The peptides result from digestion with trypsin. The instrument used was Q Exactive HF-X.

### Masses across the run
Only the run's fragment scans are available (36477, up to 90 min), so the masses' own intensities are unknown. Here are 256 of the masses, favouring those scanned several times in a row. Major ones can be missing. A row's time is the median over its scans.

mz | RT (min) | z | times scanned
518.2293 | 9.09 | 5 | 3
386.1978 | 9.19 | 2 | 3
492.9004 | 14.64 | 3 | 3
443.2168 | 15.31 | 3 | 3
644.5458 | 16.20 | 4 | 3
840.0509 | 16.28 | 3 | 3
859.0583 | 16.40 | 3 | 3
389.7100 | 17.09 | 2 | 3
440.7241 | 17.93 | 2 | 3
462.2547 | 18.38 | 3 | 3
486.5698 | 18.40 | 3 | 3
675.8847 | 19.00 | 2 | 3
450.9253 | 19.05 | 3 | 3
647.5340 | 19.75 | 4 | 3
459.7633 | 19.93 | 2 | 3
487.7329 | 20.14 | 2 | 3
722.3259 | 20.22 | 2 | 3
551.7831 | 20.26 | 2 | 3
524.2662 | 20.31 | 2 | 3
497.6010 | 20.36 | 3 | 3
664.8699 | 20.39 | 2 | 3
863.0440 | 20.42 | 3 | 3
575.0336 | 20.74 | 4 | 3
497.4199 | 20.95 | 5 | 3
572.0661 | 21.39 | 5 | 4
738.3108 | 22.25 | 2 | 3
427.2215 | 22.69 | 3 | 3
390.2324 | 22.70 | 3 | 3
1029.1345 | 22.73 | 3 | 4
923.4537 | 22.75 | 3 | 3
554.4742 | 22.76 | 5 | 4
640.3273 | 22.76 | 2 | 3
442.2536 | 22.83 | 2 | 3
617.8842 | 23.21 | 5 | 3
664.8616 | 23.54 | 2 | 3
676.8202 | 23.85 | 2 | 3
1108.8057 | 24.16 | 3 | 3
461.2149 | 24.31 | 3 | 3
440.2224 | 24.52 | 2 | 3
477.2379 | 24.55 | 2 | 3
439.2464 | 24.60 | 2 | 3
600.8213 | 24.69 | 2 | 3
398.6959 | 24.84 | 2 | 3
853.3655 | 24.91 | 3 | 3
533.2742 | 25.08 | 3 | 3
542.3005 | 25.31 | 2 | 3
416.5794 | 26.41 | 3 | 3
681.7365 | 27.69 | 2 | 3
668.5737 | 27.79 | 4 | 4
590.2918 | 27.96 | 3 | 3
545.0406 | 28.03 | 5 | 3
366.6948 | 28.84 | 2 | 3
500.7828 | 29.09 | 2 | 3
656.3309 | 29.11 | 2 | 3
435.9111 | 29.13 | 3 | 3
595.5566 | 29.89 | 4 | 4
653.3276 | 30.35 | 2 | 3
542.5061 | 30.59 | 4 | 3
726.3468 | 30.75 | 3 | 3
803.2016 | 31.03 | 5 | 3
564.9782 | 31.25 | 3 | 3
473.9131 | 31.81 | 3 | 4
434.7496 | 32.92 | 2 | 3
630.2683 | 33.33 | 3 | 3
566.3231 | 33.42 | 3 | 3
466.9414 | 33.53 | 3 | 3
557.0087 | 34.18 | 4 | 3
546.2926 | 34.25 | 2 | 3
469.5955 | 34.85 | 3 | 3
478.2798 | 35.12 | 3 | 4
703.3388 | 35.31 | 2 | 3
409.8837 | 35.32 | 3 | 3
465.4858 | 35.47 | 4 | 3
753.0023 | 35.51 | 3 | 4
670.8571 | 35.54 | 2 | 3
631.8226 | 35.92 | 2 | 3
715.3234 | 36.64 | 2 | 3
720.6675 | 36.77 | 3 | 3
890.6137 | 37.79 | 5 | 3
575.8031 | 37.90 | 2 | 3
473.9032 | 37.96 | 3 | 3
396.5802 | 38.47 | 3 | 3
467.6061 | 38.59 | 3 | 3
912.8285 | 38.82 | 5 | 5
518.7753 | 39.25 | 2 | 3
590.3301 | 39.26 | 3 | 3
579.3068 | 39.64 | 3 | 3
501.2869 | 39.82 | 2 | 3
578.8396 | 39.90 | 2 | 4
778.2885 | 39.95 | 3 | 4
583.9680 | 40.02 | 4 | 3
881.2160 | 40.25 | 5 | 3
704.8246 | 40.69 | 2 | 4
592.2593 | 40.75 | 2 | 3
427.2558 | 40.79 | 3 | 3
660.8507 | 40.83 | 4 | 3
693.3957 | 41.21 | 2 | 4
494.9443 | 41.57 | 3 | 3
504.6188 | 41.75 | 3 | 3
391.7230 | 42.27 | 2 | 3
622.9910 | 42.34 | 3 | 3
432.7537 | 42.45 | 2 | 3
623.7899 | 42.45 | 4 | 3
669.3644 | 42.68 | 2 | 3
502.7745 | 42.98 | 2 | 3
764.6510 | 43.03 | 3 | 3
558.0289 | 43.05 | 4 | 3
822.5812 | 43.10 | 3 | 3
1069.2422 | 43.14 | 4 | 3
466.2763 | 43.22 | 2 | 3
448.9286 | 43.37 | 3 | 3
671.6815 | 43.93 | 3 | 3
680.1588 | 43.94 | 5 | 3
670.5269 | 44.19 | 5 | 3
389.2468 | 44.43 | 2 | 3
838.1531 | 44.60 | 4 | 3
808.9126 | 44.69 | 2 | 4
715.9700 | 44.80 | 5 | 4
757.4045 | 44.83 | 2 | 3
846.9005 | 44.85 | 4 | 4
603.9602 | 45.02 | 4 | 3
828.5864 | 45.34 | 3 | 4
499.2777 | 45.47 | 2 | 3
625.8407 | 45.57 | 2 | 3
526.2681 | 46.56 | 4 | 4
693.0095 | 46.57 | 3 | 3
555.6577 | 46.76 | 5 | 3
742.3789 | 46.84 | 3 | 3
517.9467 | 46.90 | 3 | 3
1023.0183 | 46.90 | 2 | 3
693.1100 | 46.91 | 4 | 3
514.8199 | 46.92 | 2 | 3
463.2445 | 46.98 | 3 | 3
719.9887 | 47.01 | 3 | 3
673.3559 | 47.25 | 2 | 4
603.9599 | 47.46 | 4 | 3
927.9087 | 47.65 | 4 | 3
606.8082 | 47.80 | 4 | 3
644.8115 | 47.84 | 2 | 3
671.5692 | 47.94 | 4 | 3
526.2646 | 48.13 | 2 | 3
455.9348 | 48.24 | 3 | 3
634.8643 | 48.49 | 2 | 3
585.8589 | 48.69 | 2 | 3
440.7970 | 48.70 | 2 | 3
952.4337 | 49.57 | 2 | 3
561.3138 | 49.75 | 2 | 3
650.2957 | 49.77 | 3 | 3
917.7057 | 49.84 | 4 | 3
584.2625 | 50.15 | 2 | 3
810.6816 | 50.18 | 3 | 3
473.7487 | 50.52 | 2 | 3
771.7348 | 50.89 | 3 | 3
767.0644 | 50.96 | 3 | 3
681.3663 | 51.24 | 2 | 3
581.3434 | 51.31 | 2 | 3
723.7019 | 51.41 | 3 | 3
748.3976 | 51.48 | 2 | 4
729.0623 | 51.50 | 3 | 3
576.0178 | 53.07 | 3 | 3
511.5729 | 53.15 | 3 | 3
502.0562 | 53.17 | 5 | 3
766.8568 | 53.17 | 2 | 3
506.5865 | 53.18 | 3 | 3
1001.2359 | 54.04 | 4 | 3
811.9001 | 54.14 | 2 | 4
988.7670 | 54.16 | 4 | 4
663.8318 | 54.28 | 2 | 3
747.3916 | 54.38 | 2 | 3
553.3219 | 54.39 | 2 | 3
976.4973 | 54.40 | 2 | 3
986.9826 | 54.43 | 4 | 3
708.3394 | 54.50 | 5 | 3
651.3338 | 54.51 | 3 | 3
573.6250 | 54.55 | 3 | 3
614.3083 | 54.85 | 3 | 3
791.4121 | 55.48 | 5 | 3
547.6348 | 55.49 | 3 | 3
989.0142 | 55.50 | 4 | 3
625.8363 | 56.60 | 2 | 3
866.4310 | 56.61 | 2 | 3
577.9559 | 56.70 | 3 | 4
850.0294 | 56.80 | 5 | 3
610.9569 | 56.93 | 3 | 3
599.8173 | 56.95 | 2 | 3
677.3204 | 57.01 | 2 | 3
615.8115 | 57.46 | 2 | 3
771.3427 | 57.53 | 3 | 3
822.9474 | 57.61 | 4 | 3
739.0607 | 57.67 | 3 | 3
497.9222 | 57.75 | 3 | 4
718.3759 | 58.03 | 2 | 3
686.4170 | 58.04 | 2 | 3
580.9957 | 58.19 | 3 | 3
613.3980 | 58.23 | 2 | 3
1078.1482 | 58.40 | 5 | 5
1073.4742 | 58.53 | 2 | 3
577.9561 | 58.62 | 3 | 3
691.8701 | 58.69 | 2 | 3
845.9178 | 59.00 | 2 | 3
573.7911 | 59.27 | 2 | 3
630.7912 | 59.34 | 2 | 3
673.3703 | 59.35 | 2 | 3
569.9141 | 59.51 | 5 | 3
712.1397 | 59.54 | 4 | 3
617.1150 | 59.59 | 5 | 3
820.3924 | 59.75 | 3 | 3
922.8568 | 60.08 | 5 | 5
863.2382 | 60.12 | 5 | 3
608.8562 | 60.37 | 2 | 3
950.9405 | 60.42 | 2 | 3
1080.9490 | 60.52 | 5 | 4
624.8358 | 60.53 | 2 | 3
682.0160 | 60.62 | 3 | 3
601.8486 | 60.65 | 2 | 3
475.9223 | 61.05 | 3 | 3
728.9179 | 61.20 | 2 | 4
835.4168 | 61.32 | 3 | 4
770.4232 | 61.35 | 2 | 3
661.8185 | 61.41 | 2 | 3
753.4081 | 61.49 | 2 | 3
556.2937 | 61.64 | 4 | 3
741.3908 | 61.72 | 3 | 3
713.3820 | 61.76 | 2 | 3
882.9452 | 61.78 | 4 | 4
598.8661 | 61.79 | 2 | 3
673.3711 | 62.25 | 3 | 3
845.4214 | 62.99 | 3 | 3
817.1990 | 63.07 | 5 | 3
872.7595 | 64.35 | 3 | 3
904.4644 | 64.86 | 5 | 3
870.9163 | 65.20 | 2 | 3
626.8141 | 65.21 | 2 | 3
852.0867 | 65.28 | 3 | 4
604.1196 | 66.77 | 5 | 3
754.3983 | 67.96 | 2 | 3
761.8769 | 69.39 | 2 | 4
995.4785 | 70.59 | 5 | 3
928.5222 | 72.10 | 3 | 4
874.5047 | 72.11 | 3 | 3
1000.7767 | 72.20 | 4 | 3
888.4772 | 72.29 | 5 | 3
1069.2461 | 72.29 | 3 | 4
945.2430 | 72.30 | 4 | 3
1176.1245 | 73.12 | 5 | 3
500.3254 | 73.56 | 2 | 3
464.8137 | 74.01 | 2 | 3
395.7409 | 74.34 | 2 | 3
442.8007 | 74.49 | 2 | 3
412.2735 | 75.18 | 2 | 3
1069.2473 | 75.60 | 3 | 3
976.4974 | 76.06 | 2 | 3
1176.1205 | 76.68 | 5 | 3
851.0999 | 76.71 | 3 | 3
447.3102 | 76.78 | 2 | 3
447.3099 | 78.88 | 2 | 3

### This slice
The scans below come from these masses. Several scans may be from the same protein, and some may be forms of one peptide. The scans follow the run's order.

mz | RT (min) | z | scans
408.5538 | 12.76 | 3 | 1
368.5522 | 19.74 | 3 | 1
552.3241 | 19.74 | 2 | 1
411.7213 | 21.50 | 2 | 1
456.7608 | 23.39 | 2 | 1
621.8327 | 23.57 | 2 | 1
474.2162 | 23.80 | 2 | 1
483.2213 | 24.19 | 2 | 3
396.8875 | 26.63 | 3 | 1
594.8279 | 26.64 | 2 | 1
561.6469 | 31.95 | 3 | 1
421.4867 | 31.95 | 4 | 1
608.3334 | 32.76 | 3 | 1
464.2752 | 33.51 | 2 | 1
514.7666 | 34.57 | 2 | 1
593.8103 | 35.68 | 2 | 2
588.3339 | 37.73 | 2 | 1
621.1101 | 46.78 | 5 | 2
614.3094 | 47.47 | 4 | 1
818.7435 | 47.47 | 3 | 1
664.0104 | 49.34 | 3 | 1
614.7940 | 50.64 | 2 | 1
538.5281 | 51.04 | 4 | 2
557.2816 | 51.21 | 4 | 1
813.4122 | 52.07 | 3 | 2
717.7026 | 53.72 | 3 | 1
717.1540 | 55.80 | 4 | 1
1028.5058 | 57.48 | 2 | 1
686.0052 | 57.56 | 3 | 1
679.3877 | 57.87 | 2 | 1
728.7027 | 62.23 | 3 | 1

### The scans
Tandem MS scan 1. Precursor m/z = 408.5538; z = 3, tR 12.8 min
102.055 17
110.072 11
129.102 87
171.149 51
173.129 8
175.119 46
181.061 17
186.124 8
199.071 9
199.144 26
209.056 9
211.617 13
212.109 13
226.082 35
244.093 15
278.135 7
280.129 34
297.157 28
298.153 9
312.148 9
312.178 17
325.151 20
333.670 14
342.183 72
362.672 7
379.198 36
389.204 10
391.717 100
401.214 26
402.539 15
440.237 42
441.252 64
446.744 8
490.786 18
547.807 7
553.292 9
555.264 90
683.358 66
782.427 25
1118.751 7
Peak labels: 175.12 y1 +R, 312.18 y2 +H, 440.24 y3 +Q, 555.26 y4 +D, 278.14 y4^2, 683.36 y5 +K, 342.18 y5^2, 782.43 y6 +V, 391.72 y6^2, 441.25 y7^2 +V, 490.79 y8^2 +V, 547.81 y9^2 +N, 244.09 b2 +EN, 212.11 y3-17^2, 333.67 y5-17^2, 226.08 b2-18, 325.15 b3-18, 102.06 a1, 171.15 int VV-28, 199.14 int VV, 110.07 H immonium
Interpretation: ENVVVKDQHR 0.99

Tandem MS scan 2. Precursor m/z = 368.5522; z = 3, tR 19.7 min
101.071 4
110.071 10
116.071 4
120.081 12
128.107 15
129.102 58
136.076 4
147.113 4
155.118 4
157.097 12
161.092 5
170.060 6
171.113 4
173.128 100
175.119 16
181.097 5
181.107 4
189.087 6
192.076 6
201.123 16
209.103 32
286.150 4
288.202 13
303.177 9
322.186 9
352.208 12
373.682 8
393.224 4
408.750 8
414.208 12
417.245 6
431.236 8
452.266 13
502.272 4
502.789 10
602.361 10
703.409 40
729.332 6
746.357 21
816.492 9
Peak labels: 175.12 y1 +R, 288.20 y2 +L, 417.25 y3 +E, 602.36 y4 +K(cam), 703.41 y5 +T, 352.21 y5^2, 816.49 y6 +I, 408.75 y6^2, 452.27 y7^2 +S, 502.79 y8^2 +T, 201.12 b2 +VT, 173.13 a2, 161.09 int TS-28, 189.09 int TS
Interpretation: VTSITK(cam)ELR 0.90

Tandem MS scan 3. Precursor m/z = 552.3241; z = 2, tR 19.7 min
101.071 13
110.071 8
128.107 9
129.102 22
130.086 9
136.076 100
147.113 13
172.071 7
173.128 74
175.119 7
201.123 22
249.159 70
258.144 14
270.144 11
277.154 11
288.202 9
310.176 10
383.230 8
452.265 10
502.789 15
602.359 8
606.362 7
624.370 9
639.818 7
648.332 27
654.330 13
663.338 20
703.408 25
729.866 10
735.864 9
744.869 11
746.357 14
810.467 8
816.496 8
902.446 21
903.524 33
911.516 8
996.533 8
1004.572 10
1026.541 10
The same neutral mass as scan 2, at another charge and at about the same time. Recurring here: that scan's b2, y1, y2, y4, y5, y6, y7^2 and y8^2.
Peak labels: 175.12 y1 +R, 288.20 y2 +L, 602.36 y4 +K(cam)E, 703.41 y5 +T, 816.50 y6 +I, 903.52 y7 +S, 452.27 y7^2, 1004.57 y8 +T, 502.79 y8^2, 201.12 b2 +VT, 270.14 b3-18, 383.23 b4-18, 911.52 b8-18, 173.13 a2
Interpretation: VTSITK(cam)ELR 0.60 or VTSITKE(cam)LR 0.10
The fragments leave the site open.

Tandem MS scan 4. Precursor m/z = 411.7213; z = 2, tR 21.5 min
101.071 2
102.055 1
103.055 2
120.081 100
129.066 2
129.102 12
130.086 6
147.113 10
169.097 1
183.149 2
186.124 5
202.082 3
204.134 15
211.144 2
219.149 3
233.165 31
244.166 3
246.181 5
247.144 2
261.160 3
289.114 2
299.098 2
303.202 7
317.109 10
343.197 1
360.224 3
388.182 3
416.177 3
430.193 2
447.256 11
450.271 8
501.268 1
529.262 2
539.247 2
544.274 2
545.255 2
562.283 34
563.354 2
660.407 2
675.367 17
Peak labels: 147.11 y1 +K, 246.18 y2 +V, 360.22 y3 +N, 447.26 y4 +S, 562.28 y5 +D, 675.37 y6 +L, 261.16 b2 +FL, 129.10 y1-18, 130.09 y1-17, 343.20 y3-17, 544.27 y5-18, 545.26 y5-17, 233.17 a2, 202.08 int SN, 299.10 int DSN-18, 317.11 int DSN, 416.18 int DSNV, 430.19 int LDSN, 120.08 F immonium
Interpretation: FLDSNVK 0.99

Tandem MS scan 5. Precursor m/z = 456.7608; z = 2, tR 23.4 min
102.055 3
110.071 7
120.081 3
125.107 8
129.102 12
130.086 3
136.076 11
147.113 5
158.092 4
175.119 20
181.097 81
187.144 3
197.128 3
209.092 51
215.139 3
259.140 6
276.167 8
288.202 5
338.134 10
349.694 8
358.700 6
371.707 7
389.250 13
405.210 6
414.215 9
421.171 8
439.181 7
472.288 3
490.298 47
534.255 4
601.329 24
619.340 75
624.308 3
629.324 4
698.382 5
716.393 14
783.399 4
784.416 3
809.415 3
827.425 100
Peak labels: 175.12 y1 +R, 276.17 y2 +T, 389.25 y3 +L, 490.30 y4 +T, 619.34 y5 +E, 716.39 y6 +P, 358.70 y6^2, 197.13 b2 +LT(-h2o), 158.09 y1-17, 259.14 y2-17, 472.29 y4-18, 601.33 y5-18, 698.38 y6-18, 349.69 y6-18^2, 405.21 b4-18, 181.10 int T(-h2o)P, 187.14 int TL-28, 215.14 int TL, 102.06 E immonium
Interpretation: LT(-h2o)PETLTR 0.85

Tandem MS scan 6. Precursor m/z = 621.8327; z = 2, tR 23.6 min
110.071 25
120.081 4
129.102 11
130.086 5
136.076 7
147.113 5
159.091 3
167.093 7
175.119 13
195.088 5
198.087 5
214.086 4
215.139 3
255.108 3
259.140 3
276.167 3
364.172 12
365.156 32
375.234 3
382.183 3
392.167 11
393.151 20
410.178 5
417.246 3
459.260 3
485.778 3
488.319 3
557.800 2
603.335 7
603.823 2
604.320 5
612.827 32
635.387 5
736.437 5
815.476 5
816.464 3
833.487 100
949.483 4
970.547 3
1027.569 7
Peak labels: 175.12 y1 +R, 276.17 y2 +T, 375.23 y3 +V, 488.32 y4 +L, 635.39 y5 +F, 736.44 y6 +T, 833.49 y7 +P, 417.25 y7^2, 970.55 y8 +H, 485.78 y8^2, 1027.57 y9 +G, 557.80 y10^2 +S, 410.18 b4, 259.14 y2-17, 815.48 y7-18, 816.46 y7-17, 198.09 b2-18, 255.11 b3-18, 392.17 b4-18, 393.15 b4-17, 949.48 b9-18, 382.18 a4, 612.83 parent-18^2, 167.09 int GH-28, 195.09 int GH, 459.26 int PTFL, 110.07 H immonium, 120.08 F immonium
Interpretation: QSGHPTFLVTR 0.99

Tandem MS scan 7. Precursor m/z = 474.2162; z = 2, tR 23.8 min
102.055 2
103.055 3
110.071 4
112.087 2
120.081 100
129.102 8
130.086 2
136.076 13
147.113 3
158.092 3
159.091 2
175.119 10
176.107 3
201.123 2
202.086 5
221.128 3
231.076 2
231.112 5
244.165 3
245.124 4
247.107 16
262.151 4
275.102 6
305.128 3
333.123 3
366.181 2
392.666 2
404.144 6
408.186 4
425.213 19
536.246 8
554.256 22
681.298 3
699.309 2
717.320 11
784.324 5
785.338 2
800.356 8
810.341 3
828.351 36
Peak labels: 175.12 y1 +R, 262.15 y2 +S, 425.21 y3 +Y, 554.26 y4 +E, 717.32 y5 +Y, 800.36 y6 +T(-h2o), 231.11 b2 +FT(-h2o), 158.09 y1-17, 245.12 y2-17, 408.19 y3-17, 536.25 y4-18, 699.31 y5-18, 366.18 a3, 247.11 int T(-h2o)Y, 102.06 E immonium, 112.09 R-17 immonium, 120.08 F immonium, 136.08 Y immonium
Interpretation: FT(-h2o)YEYSR 0.90

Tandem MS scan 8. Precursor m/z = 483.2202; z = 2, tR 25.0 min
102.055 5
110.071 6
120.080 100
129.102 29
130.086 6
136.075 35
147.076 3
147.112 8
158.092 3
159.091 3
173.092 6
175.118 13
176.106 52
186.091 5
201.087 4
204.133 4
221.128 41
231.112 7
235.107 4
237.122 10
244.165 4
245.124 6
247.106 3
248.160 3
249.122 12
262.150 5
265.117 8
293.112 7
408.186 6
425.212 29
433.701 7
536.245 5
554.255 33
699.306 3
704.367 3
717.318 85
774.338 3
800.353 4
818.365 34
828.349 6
Relative to scan 7, this peptide measures about 18.01 Da heavier. The peaks in common include that scan's y1, y2, y3, y4 and y5. Shifted by that mass: that scan's b2 to 249.12, y6 to 818.37.
Peak labels: 175.12 y1 +R, 262.15 y2 +S, 425.21 y3 +Y, 554.26 y4 +E, 717.32 y5 +Y, 818.37 y6 +T, 249.12 b2 +FT, 158.09 y1-17, 245.12 y2-17, 408.19 y3-17, 536.25 y4-18, 699.31 y5-18, 800.35 y6-18, 231.11 b2-18, 221.13 a2, 237.12 int TY-28, 247.11 int TY-18, 265.12 int TY, 293.11 int YE, 102.06 E immonium, 120.08 F immonium, 136.08 Y immonium
Interpretation: FTYEYSR 0.99

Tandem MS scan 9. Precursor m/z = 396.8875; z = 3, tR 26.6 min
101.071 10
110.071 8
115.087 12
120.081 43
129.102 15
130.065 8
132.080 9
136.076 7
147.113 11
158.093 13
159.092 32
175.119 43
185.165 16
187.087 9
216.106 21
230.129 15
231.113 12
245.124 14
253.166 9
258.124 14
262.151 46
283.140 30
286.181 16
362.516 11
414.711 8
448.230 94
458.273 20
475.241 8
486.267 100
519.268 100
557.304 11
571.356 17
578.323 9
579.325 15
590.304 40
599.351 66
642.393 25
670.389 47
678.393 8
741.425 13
Peak labels: 175.12 y1 +R, 262.15 y2 +S, 448.23 y3 +W, 519.27 y4 +A, 590.30 y5 +A, 486.27 b4, 599.35 b5 +L, 670.39 b6 +A, 741.43 b7 +A, 158.09 y1-17, 245.12 y2-17, 216.11 y3-17^2, 253.17 b2-17, 458.27 a4, 571.36 a5, 642.39 a6, 230.13 int AW-28, 258.12 int AW, 159.09 W immonium
Interpretation: LRSELAAWSR 0.99

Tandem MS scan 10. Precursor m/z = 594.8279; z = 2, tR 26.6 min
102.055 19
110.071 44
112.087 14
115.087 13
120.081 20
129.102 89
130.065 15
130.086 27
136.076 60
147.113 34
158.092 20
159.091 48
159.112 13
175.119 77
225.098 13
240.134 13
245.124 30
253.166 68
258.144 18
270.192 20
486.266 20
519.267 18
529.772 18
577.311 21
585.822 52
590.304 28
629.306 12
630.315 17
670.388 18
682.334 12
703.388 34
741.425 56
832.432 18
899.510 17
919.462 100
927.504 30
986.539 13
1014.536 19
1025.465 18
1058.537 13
Same neutral mass as scan 9, in a different charge state and at about the same time. Recurring here: scan 9's b4, b6, b7, y1, y4 and y5.
Peak labels: 175.12 y1 +R, 519.27 y4 +AWS, 590.30 y5 +A, 703.39 y6 +L, 832.43 y7 +E, 919.46 y8 +S, 270.19 b2 +LR, 486.27 b4 +SE, 670.39 b6 +LA, 741.43 b7 +A, 927.50 b8 +W, 1014.54 b9 +S, 158.09 y1-17, 245.12 y2-17, 1058.54 y9-17, 529.77 y9-17^2, 253.17 b2-17, 899.51 a8, 986.54 a9, 585.82 parent-18^2, 102.06 E immonium, 112.09 R-17 immonium, 159.09 W immonium
Interpretation: LRSELAAWSR 0.99

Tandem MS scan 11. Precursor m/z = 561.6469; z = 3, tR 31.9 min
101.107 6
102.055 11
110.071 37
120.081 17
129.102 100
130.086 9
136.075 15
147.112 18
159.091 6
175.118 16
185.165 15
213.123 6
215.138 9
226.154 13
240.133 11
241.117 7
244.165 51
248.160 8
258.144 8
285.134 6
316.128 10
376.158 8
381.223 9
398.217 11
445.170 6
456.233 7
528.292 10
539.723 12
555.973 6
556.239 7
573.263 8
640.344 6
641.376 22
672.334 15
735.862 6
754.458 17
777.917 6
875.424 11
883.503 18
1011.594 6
Peak labels: 147.11 y1 +K, 244.17 y2 +P, 381.22 y3 +H, 528.29 y4 +F, 641.38 y5 +L, 754.46 y6 +I, 883.50 y7 +E, 1011.59 y8 +K, 777.92 y12^2, 258.14 b2 +KE, 573.26 b4 +WE, 672.33 b5 +V, 129.10 y1-18, 130.09 y1-17, 226.15 y2-18, 240.13 b2-18, 241.12 b2-17, 556.24 b4-17, 456.23 b7-18^2, 101.11 a1, 555.97 parent-17^3, 285.13 int FH, 316.13 int EW, 398.22 int LFH, 445.17 int EWE, 102.06 E immonium, 110.07 H immonium, 120.08 F immonium, 159.09 W immonium
Interpretation: KEWEVKEILFHPK 0.99

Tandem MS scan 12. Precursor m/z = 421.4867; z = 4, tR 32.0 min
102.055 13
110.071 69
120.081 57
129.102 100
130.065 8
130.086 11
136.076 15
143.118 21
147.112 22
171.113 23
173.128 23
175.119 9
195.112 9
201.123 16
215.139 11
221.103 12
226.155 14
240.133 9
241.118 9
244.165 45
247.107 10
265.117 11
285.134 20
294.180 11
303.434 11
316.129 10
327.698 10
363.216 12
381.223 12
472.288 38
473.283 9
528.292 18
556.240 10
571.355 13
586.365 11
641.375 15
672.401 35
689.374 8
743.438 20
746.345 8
Same neutral mass as scan 11, in a different charge state and at about the same time. Recurring here: that scan's y1, y2, y3, y4 and y5.
Peak labels: 147.11 y1 +K, 244.17 y2 +P, 381.22 y3 +H, 528.29 y4 +F, 641.38 y5 +L, 129.10 y1-18, 130.09 y1-17, 226.16 y2-18, 240.13 b2-18, 241.12 b2-17, 556.24 b4-17, 102.06 E immonium, 110.07 H immonium, 120.08 F immonium
Interpretation: KEWEVKEILFHPK 0.90

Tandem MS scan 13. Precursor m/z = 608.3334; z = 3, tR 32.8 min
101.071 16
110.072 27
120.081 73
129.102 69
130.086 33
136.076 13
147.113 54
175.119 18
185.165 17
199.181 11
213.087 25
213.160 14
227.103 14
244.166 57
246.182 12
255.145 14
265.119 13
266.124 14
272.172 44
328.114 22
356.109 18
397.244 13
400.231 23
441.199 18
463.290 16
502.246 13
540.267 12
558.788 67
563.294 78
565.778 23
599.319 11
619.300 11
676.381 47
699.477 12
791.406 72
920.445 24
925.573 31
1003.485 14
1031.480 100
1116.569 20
Peak labels: 147.11 y1 +K, 246.18 y2 +V, 699.48 y6, 925.57 y8 +PE, 463.29 y8^2, 619.30 b10^2, 129.10 y1-18, 130.09 y1-17, 441.20 b7-17^2, 101.07 Q immonium, 110.07 H immonium, 120.08 F immonium
Interpretation: FDQHQNKPEILNLVK 0.90

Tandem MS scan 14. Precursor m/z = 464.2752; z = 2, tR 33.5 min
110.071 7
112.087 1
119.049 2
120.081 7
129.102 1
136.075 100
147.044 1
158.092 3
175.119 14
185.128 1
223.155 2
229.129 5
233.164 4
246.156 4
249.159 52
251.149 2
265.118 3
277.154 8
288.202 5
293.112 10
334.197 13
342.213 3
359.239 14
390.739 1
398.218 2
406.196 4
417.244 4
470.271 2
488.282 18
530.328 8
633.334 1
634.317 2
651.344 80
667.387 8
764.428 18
Peak labels: 175.12 y1 +R, 288.20 y2 +L, 417.24 y3 +E, 530.33 y4 +I, 667.39 y5 +H, 334.20 y5^2, 390.74 y6^2 +L, 398.22 b3 +FLH, 158.09 y1-17, 233.16 a2, 110.07 H immonium, 112.09 R-17 immonium, 120.08 F immonium
Interpretation: FLHIELR 0.99
Another precursor seems to contribute: YLYEIAR, charge 2, m/z 464.25; its peaks: 246.16 y2, 277.15 b2, 359.24 y3, 488.28 y4, 651.34 y5, 764.43 y6

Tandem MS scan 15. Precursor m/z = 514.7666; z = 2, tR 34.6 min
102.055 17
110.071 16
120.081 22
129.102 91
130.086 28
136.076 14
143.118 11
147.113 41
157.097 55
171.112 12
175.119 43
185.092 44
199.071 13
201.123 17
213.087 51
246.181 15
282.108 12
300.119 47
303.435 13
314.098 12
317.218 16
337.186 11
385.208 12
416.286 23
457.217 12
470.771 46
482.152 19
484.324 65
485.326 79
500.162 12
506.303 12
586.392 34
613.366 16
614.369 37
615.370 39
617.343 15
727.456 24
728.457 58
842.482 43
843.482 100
Peak labels: 147.11 y1 +K, 246.18 y2 +V, 317.22 y3 +A, 416.29 y4 +V, 586.39 y6 +GI, 314.10 b3 +(pyro)-QDS, 500.16 b5 +EG, 129.10 y1-18, 130.09 y1-17, 482.15 b5-18, 199.07 a2, 102.06 E immonium
Interpretation: (pyro)-QDSEGIVAVK 0.99

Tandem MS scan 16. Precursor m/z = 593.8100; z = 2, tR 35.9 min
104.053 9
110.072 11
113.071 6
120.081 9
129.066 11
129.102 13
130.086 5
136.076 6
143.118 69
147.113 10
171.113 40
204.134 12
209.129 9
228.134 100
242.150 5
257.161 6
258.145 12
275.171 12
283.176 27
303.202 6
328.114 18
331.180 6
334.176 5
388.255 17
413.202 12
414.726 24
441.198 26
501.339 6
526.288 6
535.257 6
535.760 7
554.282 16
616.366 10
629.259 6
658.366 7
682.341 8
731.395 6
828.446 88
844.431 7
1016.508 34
Peak labels: 147.11 y1 +K, 275.17 y2 +Q, 388.26 y3 +I, 501.34 y4 +I, 616.37 y5 +D, 731.40 y6 +D, 828.45 y7 +P, 414.73 y7^2, 1016.51 y9 +GM, 171.11 b2 +AV, 228.13 b3 +G, 129.10 y1-18, 130.09 y1-17, 257.16 y2-18, 258.15 y2-17, 143.12 a2, 242.15 int IQ, 328.11 int PDD, 441.20 int PDDI, 554.28 int PDDII, 682.34 int PDDIIQ, 104.05 M immonium
Interpretation: AVGMPDDIIQK 0.99

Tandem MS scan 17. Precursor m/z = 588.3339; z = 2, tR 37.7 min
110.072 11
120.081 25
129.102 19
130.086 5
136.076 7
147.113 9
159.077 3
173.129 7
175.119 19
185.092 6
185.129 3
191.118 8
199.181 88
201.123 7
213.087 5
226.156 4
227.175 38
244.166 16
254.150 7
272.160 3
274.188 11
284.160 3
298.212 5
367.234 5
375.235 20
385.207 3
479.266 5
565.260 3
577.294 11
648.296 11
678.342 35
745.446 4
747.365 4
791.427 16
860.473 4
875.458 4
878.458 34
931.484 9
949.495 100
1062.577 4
Peak labels: 175.12 y1 +R, 375.24 y3 +SL, 577.29 y5 +SD, 678.34 y6 +T, 791.43 y7 +L, 878.46 y8 +S, 949.50 y9 +A, 1062.58 y10 +I, 227.18 b2 +LI, 298.21 b3 +A, 931.48 y9-18, 367.23 b4-18, 199.18 a2, 159.08 int AS, 173.13 int SL-28, 185.13 int IA, 201.12 int SL, 254.15 int IAS-18, 272.16 int IAS
Interpretation: LIASLTSDSLR 0.99

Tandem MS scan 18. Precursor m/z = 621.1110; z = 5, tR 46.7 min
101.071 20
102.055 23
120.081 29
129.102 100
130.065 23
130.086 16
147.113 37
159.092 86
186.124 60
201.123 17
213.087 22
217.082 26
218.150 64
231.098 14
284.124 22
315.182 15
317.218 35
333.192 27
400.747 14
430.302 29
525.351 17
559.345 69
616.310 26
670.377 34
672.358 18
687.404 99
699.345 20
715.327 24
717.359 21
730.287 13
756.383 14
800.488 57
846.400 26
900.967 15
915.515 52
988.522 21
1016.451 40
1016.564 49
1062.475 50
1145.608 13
Peak labels: 147.11 y1 +K, 525.35 y4 +HKL, 988.52 y8, 672.36 y11^2 +NQI, 900.97 y15^2, 1016.45 b10, 129.10 y1-18, 130.09 y1-17, 284.12 b3-18, 101.07 Q immonium, 102.06 E immonium, 159.09 W immonium
Interpretation: VSDPKSSEADWVTDQLNQINYADHKLK 0.60
Another precursor seems to contribute: GKFPDATETDLQELVAK, charge 3, m/z 621.32; its peaks: 186.12 b2, 218.15 y2, 317.22 y3, 333.19 b3, 430.30 y4, 559.35 y5, 616.31 b6, 687.40 y6, 717.36 b7, 800.49 y7, 846.40 b8, 915.52 y8, 1016.56 y9, 1062.48 b10, 1145.61 y10

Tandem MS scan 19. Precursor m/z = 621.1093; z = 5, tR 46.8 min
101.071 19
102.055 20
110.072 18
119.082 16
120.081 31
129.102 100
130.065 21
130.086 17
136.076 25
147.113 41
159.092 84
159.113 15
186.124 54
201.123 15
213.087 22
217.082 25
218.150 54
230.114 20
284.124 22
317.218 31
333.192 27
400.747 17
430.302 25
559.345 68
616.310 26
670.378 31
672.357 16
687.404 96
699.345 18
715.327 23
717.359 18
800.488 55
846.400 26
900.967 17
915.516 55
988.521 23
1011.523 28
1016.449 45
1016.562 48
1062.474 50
Peak labels: 147.11 y1 +K, 988.52 y8, 672.36 y11^2 +NQI, 900.97 y15^2, 1016.45 b10, 129.10 y1-18, 130.09 y1-17, 284.12 b3-18, 159.11 a2, 101.07 Q immonium, 102.06 E immonium, 110.07 H immonium, 136.08 Y immonium, 159.09 W immonium
Interpretation: VSDPKSSEADWVTDQLNQINYADHKLK 0.60
Another precursor seems to contribute: GKFPDATETDLQELVAK, charge 3, m/z 621.32; its peaks: 186.12 b2, 218.15 y2, 317.22 y3, 333.19 b3, 430.30 y4, 559.35 y5, 616.31 b6, 687.40 y6, 717.36 b7, 800.49 y7, 846.40 b8, 915.52 y8, 1016.56 y9, 1062.47 b10

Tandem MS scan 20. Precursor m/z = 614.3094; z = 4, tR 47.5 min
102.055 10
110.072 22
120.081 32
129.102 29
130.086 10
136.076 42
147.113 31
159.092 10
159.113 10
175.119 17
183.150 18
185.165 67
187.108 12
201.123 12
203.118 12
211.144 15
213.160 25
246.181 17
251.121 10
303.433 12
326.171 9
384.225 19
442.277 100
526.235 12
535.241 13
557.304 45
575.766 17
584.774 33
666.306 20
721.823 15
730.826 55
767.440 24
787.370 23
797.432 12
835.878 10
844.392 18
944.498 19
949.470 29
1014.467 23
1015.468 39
Peak labels: 175.12 y1 +R, 442.28 y4 +PLG, 557.30 y5 +D, 767.44 y7 +PL, 384.23 y7^2, 535.24 b9^2, 584.77 b10^2 +V, 666.31 b11^2 +Y, 730.83 b12^2 +E, 787.37 b13^2 +L, 844.39 b14^2 +N, 526.24 b9-18^2, 575.77 b10-18^2, 721.82 b12-18^2, 835.88 b14-17^2, 102.06 a1, 183.15 int PL-28, 211.14 int PL, 326.17 int PLD, 110.07 H immonium, 136.08 Y immonium
Interpretation: EGALHREEM(ox)VYELNPLDPLGR 0.90

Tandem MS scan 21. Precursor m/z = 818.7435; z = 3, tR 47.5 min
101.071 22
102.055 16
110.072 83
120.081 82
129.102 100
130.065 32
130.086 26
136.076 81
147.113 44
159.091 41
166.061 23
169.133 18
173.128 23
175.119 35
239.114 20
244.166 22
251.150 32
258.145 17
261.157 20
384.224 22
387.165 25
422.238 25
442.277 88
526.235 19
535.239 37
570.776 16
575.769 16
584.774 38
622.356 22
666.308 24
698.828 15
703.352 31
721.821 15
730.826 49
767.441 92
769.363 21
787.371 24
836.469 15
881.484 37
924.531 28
Same neutral mass as scan 20, at another charge and at about the same time. The peaks in common include that scan's b10^2, b11^2, b12^2, b13^2, y1, y4, y7 and y7^2.
Peak labels: 175.12 y1 +R, 442.28 y4 +PLG, 767.44 y7 +PLD, 384.22 y7^2, 881.48 y8 +N, 535.24 b9^2, 584.77 b10^2 +V, 666.31 b11^2 +Y, 730.83 b12^2 +E, 787.37 b13^2 +L, 526.24 b9-18^2, 575.77 b10-18^2, 721.82 b12-18^2, 102.06 a1, 251.15 int LH, 110.07 H immonium, 136.08 Y immonium
Interpretation: EGALHREEM(ox)VYELNPLDPLGR 0.90

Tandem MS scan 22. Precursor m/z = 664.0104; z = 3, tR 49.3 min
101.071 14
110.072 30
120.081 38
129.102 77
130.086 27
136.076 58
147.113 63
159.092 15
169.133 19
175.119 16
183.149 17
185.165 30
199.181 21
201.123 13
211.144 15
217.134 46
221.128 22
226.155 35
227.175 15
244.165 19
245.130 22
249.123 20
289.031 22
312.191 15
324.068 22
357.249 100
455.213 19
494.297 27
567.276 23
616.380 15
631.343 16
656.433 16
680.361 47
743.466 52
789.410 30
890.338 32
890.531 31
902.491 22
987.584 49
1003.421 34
Peak labels: 147.11 y1 +K, 357.25 y3 +PL, 656.43 y6 +TVV, 743.47 y7 +S, 890.53 y8 +F, 987.58 y9 +P, 494.30 y9^2, 324.07 b2 +TC(cys), 890.34 b7, 1003.42 b8 +L, 129.10 y1-18, 130.09 y1-17, 183.15 int LP-28, 201.12 int TV, 211.14 int LP, 217.13 int PF-28, 226.16 int PK, 245.13 int PF, 455.21 int PDEL, 567.28 int PKPDE, 631.34 int PFSTVV, 680.36 int PKPDEL, 120.08 F immonium
Interpretation: TC(cys)PKPDELPFSTVVPLK 0.90

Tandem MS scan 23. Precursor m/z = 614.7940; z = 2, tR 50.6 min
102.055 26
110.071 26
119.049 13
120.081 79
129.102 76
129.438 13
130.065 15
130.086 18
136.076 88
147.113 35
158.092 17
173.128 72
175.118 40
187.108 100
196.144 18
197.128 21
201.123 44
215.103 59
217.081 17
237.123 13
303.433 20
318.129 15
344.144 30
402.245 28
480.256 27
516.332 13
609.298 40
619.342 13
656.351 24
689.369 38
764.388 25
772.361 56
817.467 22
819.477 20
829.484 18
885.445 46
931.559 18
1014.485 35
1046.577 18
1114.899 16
Peak labels: 175.12 y1 +R, 480.26 y4 +AFS, 609.30 y5 +E, 772.36 y6 +Y, 885.45 y7 +L, 1014.49 y8 +E, 215.10 b2 +DV, 344.14 b3 +E, 158.09 y1-17, 187.11 a2, 102.06 E immonium, 120.08 F immonium, 136.08 Y immonium
Interpretation: DVELYEAFSR 0.99

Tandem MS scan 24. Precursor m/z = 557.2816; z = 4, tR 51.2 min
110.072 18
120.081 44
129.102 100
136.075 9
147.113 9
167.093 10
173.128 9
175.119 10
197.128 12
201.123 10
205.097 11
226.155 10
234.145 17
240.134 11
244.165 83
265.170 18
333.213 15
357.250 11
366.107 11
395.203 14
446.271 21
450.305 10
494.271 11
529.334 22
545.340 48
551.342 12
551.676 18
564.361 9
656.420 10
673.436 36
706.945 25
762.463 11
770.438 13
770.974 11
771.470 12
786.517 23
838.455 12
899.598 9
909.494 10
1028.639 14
Peak labels: 147.11 y1 +K, 234.15 y2 +S, 333.21 y3 +V, 529.33 y5 +PV, 265.17 y5^2, 201.12 b2 +SL, 395.20 b3 +H(cam), 494.27 b4 +V, 129.10 y1-18, 173.13 a2, 110.07 H immonium, 120.08 F immonium
Interpretation: SLH(cam)VLDTFDGHFDGVPVVSK 0.25 or (cam)-SLHVLDTFDGHFDGVPVVSK 0.15
The fragments leave the site open.

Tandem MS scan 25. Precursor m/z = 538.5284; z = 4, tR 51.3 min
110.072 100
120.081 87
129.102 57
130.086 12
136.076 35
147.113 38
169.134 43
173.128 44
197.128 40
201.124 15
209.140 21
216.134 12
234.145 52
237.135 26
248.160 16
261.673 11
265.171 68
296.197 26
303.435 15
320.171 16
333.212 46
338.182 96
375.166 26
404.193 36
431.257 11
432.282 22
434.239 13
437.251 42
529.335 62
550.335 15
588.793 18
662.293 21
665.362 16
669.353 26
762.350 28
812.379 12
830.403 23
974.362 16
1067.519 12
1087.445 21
Peak labels: 147.11 y1 +K, 234.15 y2 +S, 333.21 y3 +V, 432.28 y4 +V, 529.34 y5 +P, 265.17 y5^2, 201.12 b2 +SL, 338.18 b3 +H, 437.25 b4 +V, 550.34 b5 +L, 665.36 b6 +D, 1067.52 b10, 762.35 b14^2, 129.10 y1-18, 130.09 y1-17, 216.13 y2-18, 320.17 b3-18, 173.13 a2, 169.13 int VP-28, 197.13 int VP, 209.14 int HV-28, 237.14 int HV, 296.20 int VPV, 110.07 H immonium, 120.08 F immonium
Interpretation: SLHVLDTFD(-h2o)GHFDGVPVVSK 0.35 or SLHVLDT(-h2o)FDGHFDGVPVVSK 0.30 or SLHVLDTFDGHFD(-h2o)GVPVVSK 0.20
The fragments leave the site open.

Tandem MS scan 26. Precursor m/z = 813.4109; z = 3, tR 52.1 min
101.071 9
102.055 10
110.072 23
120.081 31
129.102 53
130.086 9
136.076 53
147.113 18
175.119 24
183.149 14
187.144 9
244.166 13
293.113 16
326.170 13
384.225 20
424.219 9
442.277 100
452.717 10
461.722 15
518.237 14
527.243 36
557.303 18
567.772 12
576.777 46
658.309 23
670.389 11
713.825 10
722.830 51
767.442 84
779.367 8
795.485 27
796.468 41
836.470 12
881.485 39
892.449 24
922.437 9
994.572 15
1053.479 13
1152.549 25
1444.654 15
Against scan 20, this peptide measures about 16.00 Da lighter. Recurring here: that scan's y1, y4, y5, y7 and y7^2. Moved by the same mass, divided by the ion's charge: scan 20's b9^2 to 527.24, b10^2 to 576.78, b11^2 to 658.31, b12^2 to 722.83, b13^2 to 779.37.
Peak labels: 175.12 y1 +R, 442.28 y4 +PLG, 557.30 y5 +D, 670.39 y6 +L, 767.44 y7 +P, 384.23 y7^2, 881.49 y8 +N, 994.57 y9 +L, 922.44 b8, 461.72 b8^2, 1053.48 b9 +M, 527.24 b9^2, 1152.55 b10 +V, 576.78 b10^2, 658.31 b11^2 +Y, 1444.65 b12 +E, 722.83 b12^2, 779.37 b13^2 +L, 452.72 b8-18^2, 518.24 b9-18^2, 567.77 b10-18^2, 713.83 b12-18^2, 102.06 a1, 293.11 int YE, 326.17 int PLD, 110.07 H immonium, 136.08 Y immonium
Interpretation: EGALHREEMVYELNPLDPLGR 0.99

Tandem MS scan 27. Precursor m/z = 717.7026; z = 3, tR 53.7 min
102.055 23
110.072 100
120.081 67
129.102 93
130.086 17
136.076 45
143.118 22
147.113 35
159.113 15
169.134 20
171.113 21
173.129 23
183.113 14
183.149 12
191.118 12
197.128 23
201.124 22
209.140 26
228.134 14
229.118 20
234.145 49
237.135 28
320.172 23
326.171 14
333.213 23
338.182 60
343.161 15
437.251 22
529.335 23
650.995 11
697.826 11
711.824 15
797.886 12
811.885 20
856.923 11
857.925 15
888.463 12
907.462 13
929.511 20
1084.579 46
Peak labels: 147.11 y1 +K, 234.15 y2 +S, 333.21 y3 +V, 529.34 y5 +PV, 929.51 y9, 857.93 y16^2, 907.46 y17^2 +V, 651.00 y18^3 +H, 201.12 b2 +SL, 338.18 b3 +H, 437.25 b4 +V, 811.89 b15^2, 129.10 y1-18, 130.09 y1-17, 183.11 b2-18, 320.17 b3-18, 173.13 a2, 169.13 int VP-28, 197.13 int VP, 209.14 int HV-28, 229.12 int LD, 237.14 int HV, 110.07 H immonium, 120.08 F immonium
Interpretation: SLHVLDTFDGHFD(-h2o)GVPVVSK 0.35

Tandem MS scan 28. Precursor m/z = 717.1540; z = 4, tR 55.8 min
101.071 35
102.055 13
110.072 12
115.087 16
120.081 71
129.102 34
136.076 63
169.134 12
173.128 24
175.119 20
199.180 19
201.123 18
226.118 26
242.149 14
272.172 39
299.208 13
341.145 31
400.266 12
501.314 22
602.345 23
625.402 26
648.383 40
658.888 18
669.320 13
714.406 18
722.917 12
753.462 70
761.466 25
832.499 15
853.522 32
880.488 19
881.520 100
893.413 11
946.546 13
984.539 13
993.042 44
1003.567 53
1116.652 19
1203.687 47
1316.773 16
Peak labels: 175.12 y1 +R, 272.17 y2 +P, 400.27 y3 +K, 501.31 y4 +T, 648.38 y5 +F, 761.47 y6 +L, 832.50 y7 +A, 946.55 y8 +N, 1003.57 y9 +G, 1116.65 y10 +L, 1203.69 y11 +S, 602.35 y11^2, 1316.77 y12 +L, 658.89 y12^2, 722.92 y13^2 +Q, 880.49 y16^2 +DSL, 993.04 y18^2 +PQ, 625.40 b5, 753.46 b6 +Q, 881.52 b7 +Q, 714.41 y13-17^2, 984.54 y18-17^2, 199.18 a2, 853.52 a7, 173.13 int SL-28, 201.12 int SL, 226.12 int QP, 242.15 int LQ, 341.15 int PQD, 669.32 int PQDSLQ, 101.07 Q immonium, 102.06 E immonium, 120.08 F immonium
Interpretation: LLRELQQPQDSLQLSLGNALFTKPR 0.99

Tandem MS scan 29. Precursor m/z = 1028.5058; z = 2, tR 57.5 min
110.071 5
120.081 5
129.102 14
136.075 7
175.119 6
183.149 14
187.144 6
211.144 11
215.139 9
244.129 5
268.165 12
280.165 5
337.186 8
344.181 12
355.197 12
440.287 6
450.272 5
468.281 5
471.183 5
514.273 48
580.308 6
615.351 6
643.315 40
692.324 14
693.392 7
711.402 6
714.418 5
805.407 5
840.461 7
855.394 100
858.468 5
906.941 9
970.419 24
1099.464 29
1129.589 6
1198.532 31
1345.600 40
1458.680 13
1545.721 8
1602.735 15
Peak labels: 175.12 y1 +R, 514.27 y4 +PQN, 643.32 y5 +E, 855.39 y7 +PD, 970.42 y8 +D, 1099.46 y9 +E, 1198.53 y10 +V, 1345.60 y11 +F, 1458.68 y12 +L, 1545.72 y13 +S, 1602.74 y14 +G, 906.94 y16^2 +PL, 244.13 b3 +VGS, 711.40 b8, 858.47 b9 +F, 580.31 b7-18, 693.39 b8-18, 840.46 b9-18, 129.10 a2, 183.15 int PL-28, 211.14 int PL, 268.17 int PLG, 355.20 int GSPL, 468.28 int PLGSL, 615.35 int PLGSLF, 120.08 F immonium
Interpretation: VGSPLGSLFVEDPDEPQNR 0.99
Another precursor seems to contribute: TLEIPGNSDPNIIPEGDFK, charge 2, m/z 1028.52; its peaks: 215.14 b2, 344.18 b3, 692.32 y6, 805.41 y7, 1129.59 y10

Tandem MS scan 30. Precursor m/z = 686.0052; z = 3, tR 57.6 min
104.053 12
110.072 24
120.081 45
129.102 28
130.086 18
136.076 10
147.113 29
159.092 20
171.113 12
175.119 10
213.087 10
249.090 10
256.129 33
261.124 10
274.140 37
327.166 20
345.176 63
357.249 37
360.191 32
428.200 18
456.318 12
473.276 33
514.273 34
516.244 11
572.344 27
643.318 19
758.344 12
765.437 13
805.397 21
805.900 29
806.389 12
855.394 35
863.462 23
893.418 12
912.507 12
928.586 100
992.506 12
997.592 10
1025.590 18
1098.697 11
The same neutral mass as scan 29, at another charge and at about the same time. The peaks in common include scan 29's y1, y4, y5 and y7.
Peak labels: 175.12 y1 +R, 514.27 y4 +PQN, 643.32 y5 +E, 758.34 y6 +D, 855.39 y7 +P, 428.20 y7^2, 129.10 a2, 120.08 F immonium
Interpretation: VGSPLGSLFVEDPDEPQNR 0.90
Another precursor seems to contribute: SSVAVPYVIVPLK, charge 2, m/z 686.42; its peaks: 147.11 y1, 274.14 b3, 345.18 b4, 357.25 y3, 456.32 y4, 928.59 y8, 1098.70 y10

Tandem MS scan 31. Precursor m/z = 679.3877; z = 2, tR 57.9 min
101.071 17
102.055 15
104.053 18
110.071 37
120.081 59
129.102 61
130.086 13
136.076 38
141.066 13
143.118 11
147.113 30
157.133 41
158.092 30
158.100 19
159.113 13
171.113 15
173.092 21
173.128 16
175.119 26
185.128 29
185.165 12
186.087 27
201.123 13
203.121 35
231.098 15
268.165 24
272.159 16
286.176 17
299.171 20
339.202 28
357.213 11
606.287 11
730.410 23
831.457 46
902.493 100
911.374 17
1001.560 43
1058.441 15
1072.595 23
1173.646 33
Peak labels: 175.12 y1 +R, 730.41 y6, 831.46 y7 +T, 902.49 y8 +A, 1001.56 y9 +V, 1072.60 y10 +A, 1173.65 y11 +T, 185.13 b2 +AI, 286.18 b3 +T, 357.21 b4 +A, 158.09 y1-17, 268.17 b3-18, 339.20 b4-18, 157.13 a2, 143.12 int AV-28, 171.11 int AV, 173.09 int TA, 272.16 int TAV, 102.06 E immonium
Interpretation: AITAVATAEELLR 0.99

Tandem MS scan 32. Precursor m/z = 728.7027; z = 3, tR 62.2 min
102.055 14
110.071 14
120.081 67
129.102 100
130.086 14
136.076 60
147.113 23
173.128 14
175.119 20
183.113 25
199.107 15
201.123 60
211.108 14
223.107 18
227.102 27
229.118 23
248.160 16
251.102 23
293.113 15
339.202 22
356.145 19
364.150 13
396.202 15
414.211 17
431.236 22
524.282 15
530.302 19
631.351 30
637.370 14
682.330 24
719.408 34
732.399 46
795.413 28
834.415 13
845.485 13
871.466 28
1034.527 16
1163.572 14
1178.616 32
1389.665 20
Peak labels: 175.12 y1 +R, 524.28 y4 +TTF, 637.37 y5 +L, 871.47 y7 +SF, 1034.53 y8 +Y, 1163.57 y9 +E, 1389.67 y11 +PE, 414.21 b3 +HLY, 682.33 b6 +PNG, 795.41 b7 +L, 396.20 b3-18, 356.15 int PEE, 102.06 E immonium, 110.07 H immonium, 120.08 F immonium, 136.08 Y immonium
Interpretation: HLYPNGLPEEYSFLTTFR 0.90

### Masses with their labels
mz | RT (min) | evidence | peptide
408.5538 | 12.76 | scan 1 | ENVVVKDQHR
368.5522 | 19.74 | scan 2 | VTSITK(cam)ELR
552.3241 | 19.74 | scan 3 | VTSITK(cam)ELR (uncertain)
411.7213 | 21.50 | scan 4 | FLDSNVK
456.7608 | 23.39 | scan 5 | LT(-h2o)PETLTR
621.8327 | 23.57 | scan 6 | QSGHPTFLVTR
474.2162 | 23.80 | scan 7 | FT(-h2o)YEYSR
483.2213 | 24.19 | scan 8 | FTYEYSR
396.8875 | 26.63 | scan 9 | LRSELAAWSR
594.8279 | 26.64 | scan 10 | LRSELAAWSR
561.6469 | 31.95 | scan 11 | KEWEVKEILFHPK
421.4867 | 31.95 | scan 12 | KEWEVKEILFHPK
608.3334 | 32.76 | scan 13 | FDQHQNKPEILNLVK
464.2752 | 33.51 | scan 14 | FLHIELR
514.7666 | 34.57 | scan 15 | (pyro)-QDSEGIVAVK
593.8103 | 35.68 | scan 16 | AVGMPDDIIQK
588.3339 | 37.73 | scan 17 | LIASLTSDSLR
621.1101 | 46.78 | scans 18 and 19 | VSDPKSSEADWVTDQLNQINYADHKLK (uncertain)
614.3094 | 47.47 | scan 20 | EGALHREEM(ox)VYELNPLDPLGR
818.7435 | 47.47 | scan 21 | EGALHREEM(ox)VYELNPLDPLGR
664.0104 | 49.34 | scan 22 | TC(cys)PKPDELPFSTVVPLK
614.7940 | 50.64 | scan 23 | DVELYEAFSR
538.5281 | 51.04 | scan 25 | SLHVLDTFD(-h2o)GHFDGVPVVSK (site uncertain)
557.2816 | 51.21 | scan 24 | SLH(cam)VLDTFDGHFDGVPVVSK (only a guess)
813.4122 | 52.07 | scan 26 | EGALHREEMVYELNPLDPLGR
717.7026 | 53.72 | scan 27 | SLHVLDTFDGHFD(-h2o)GVPVVSK (only a guess)
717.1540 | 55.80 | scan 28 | LLRELQQPQDSLQLSLGNALFTKPR
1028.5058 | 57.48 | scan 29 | VGSPLGSLFVEDPDEPQNR
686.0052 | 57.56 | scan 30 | VGSPLGSLFVEDPDEPQNR
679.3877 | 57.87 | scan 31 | AITAVATAEELLR
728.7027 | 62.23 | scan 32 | HLYPNGLPEEYSFLTTFR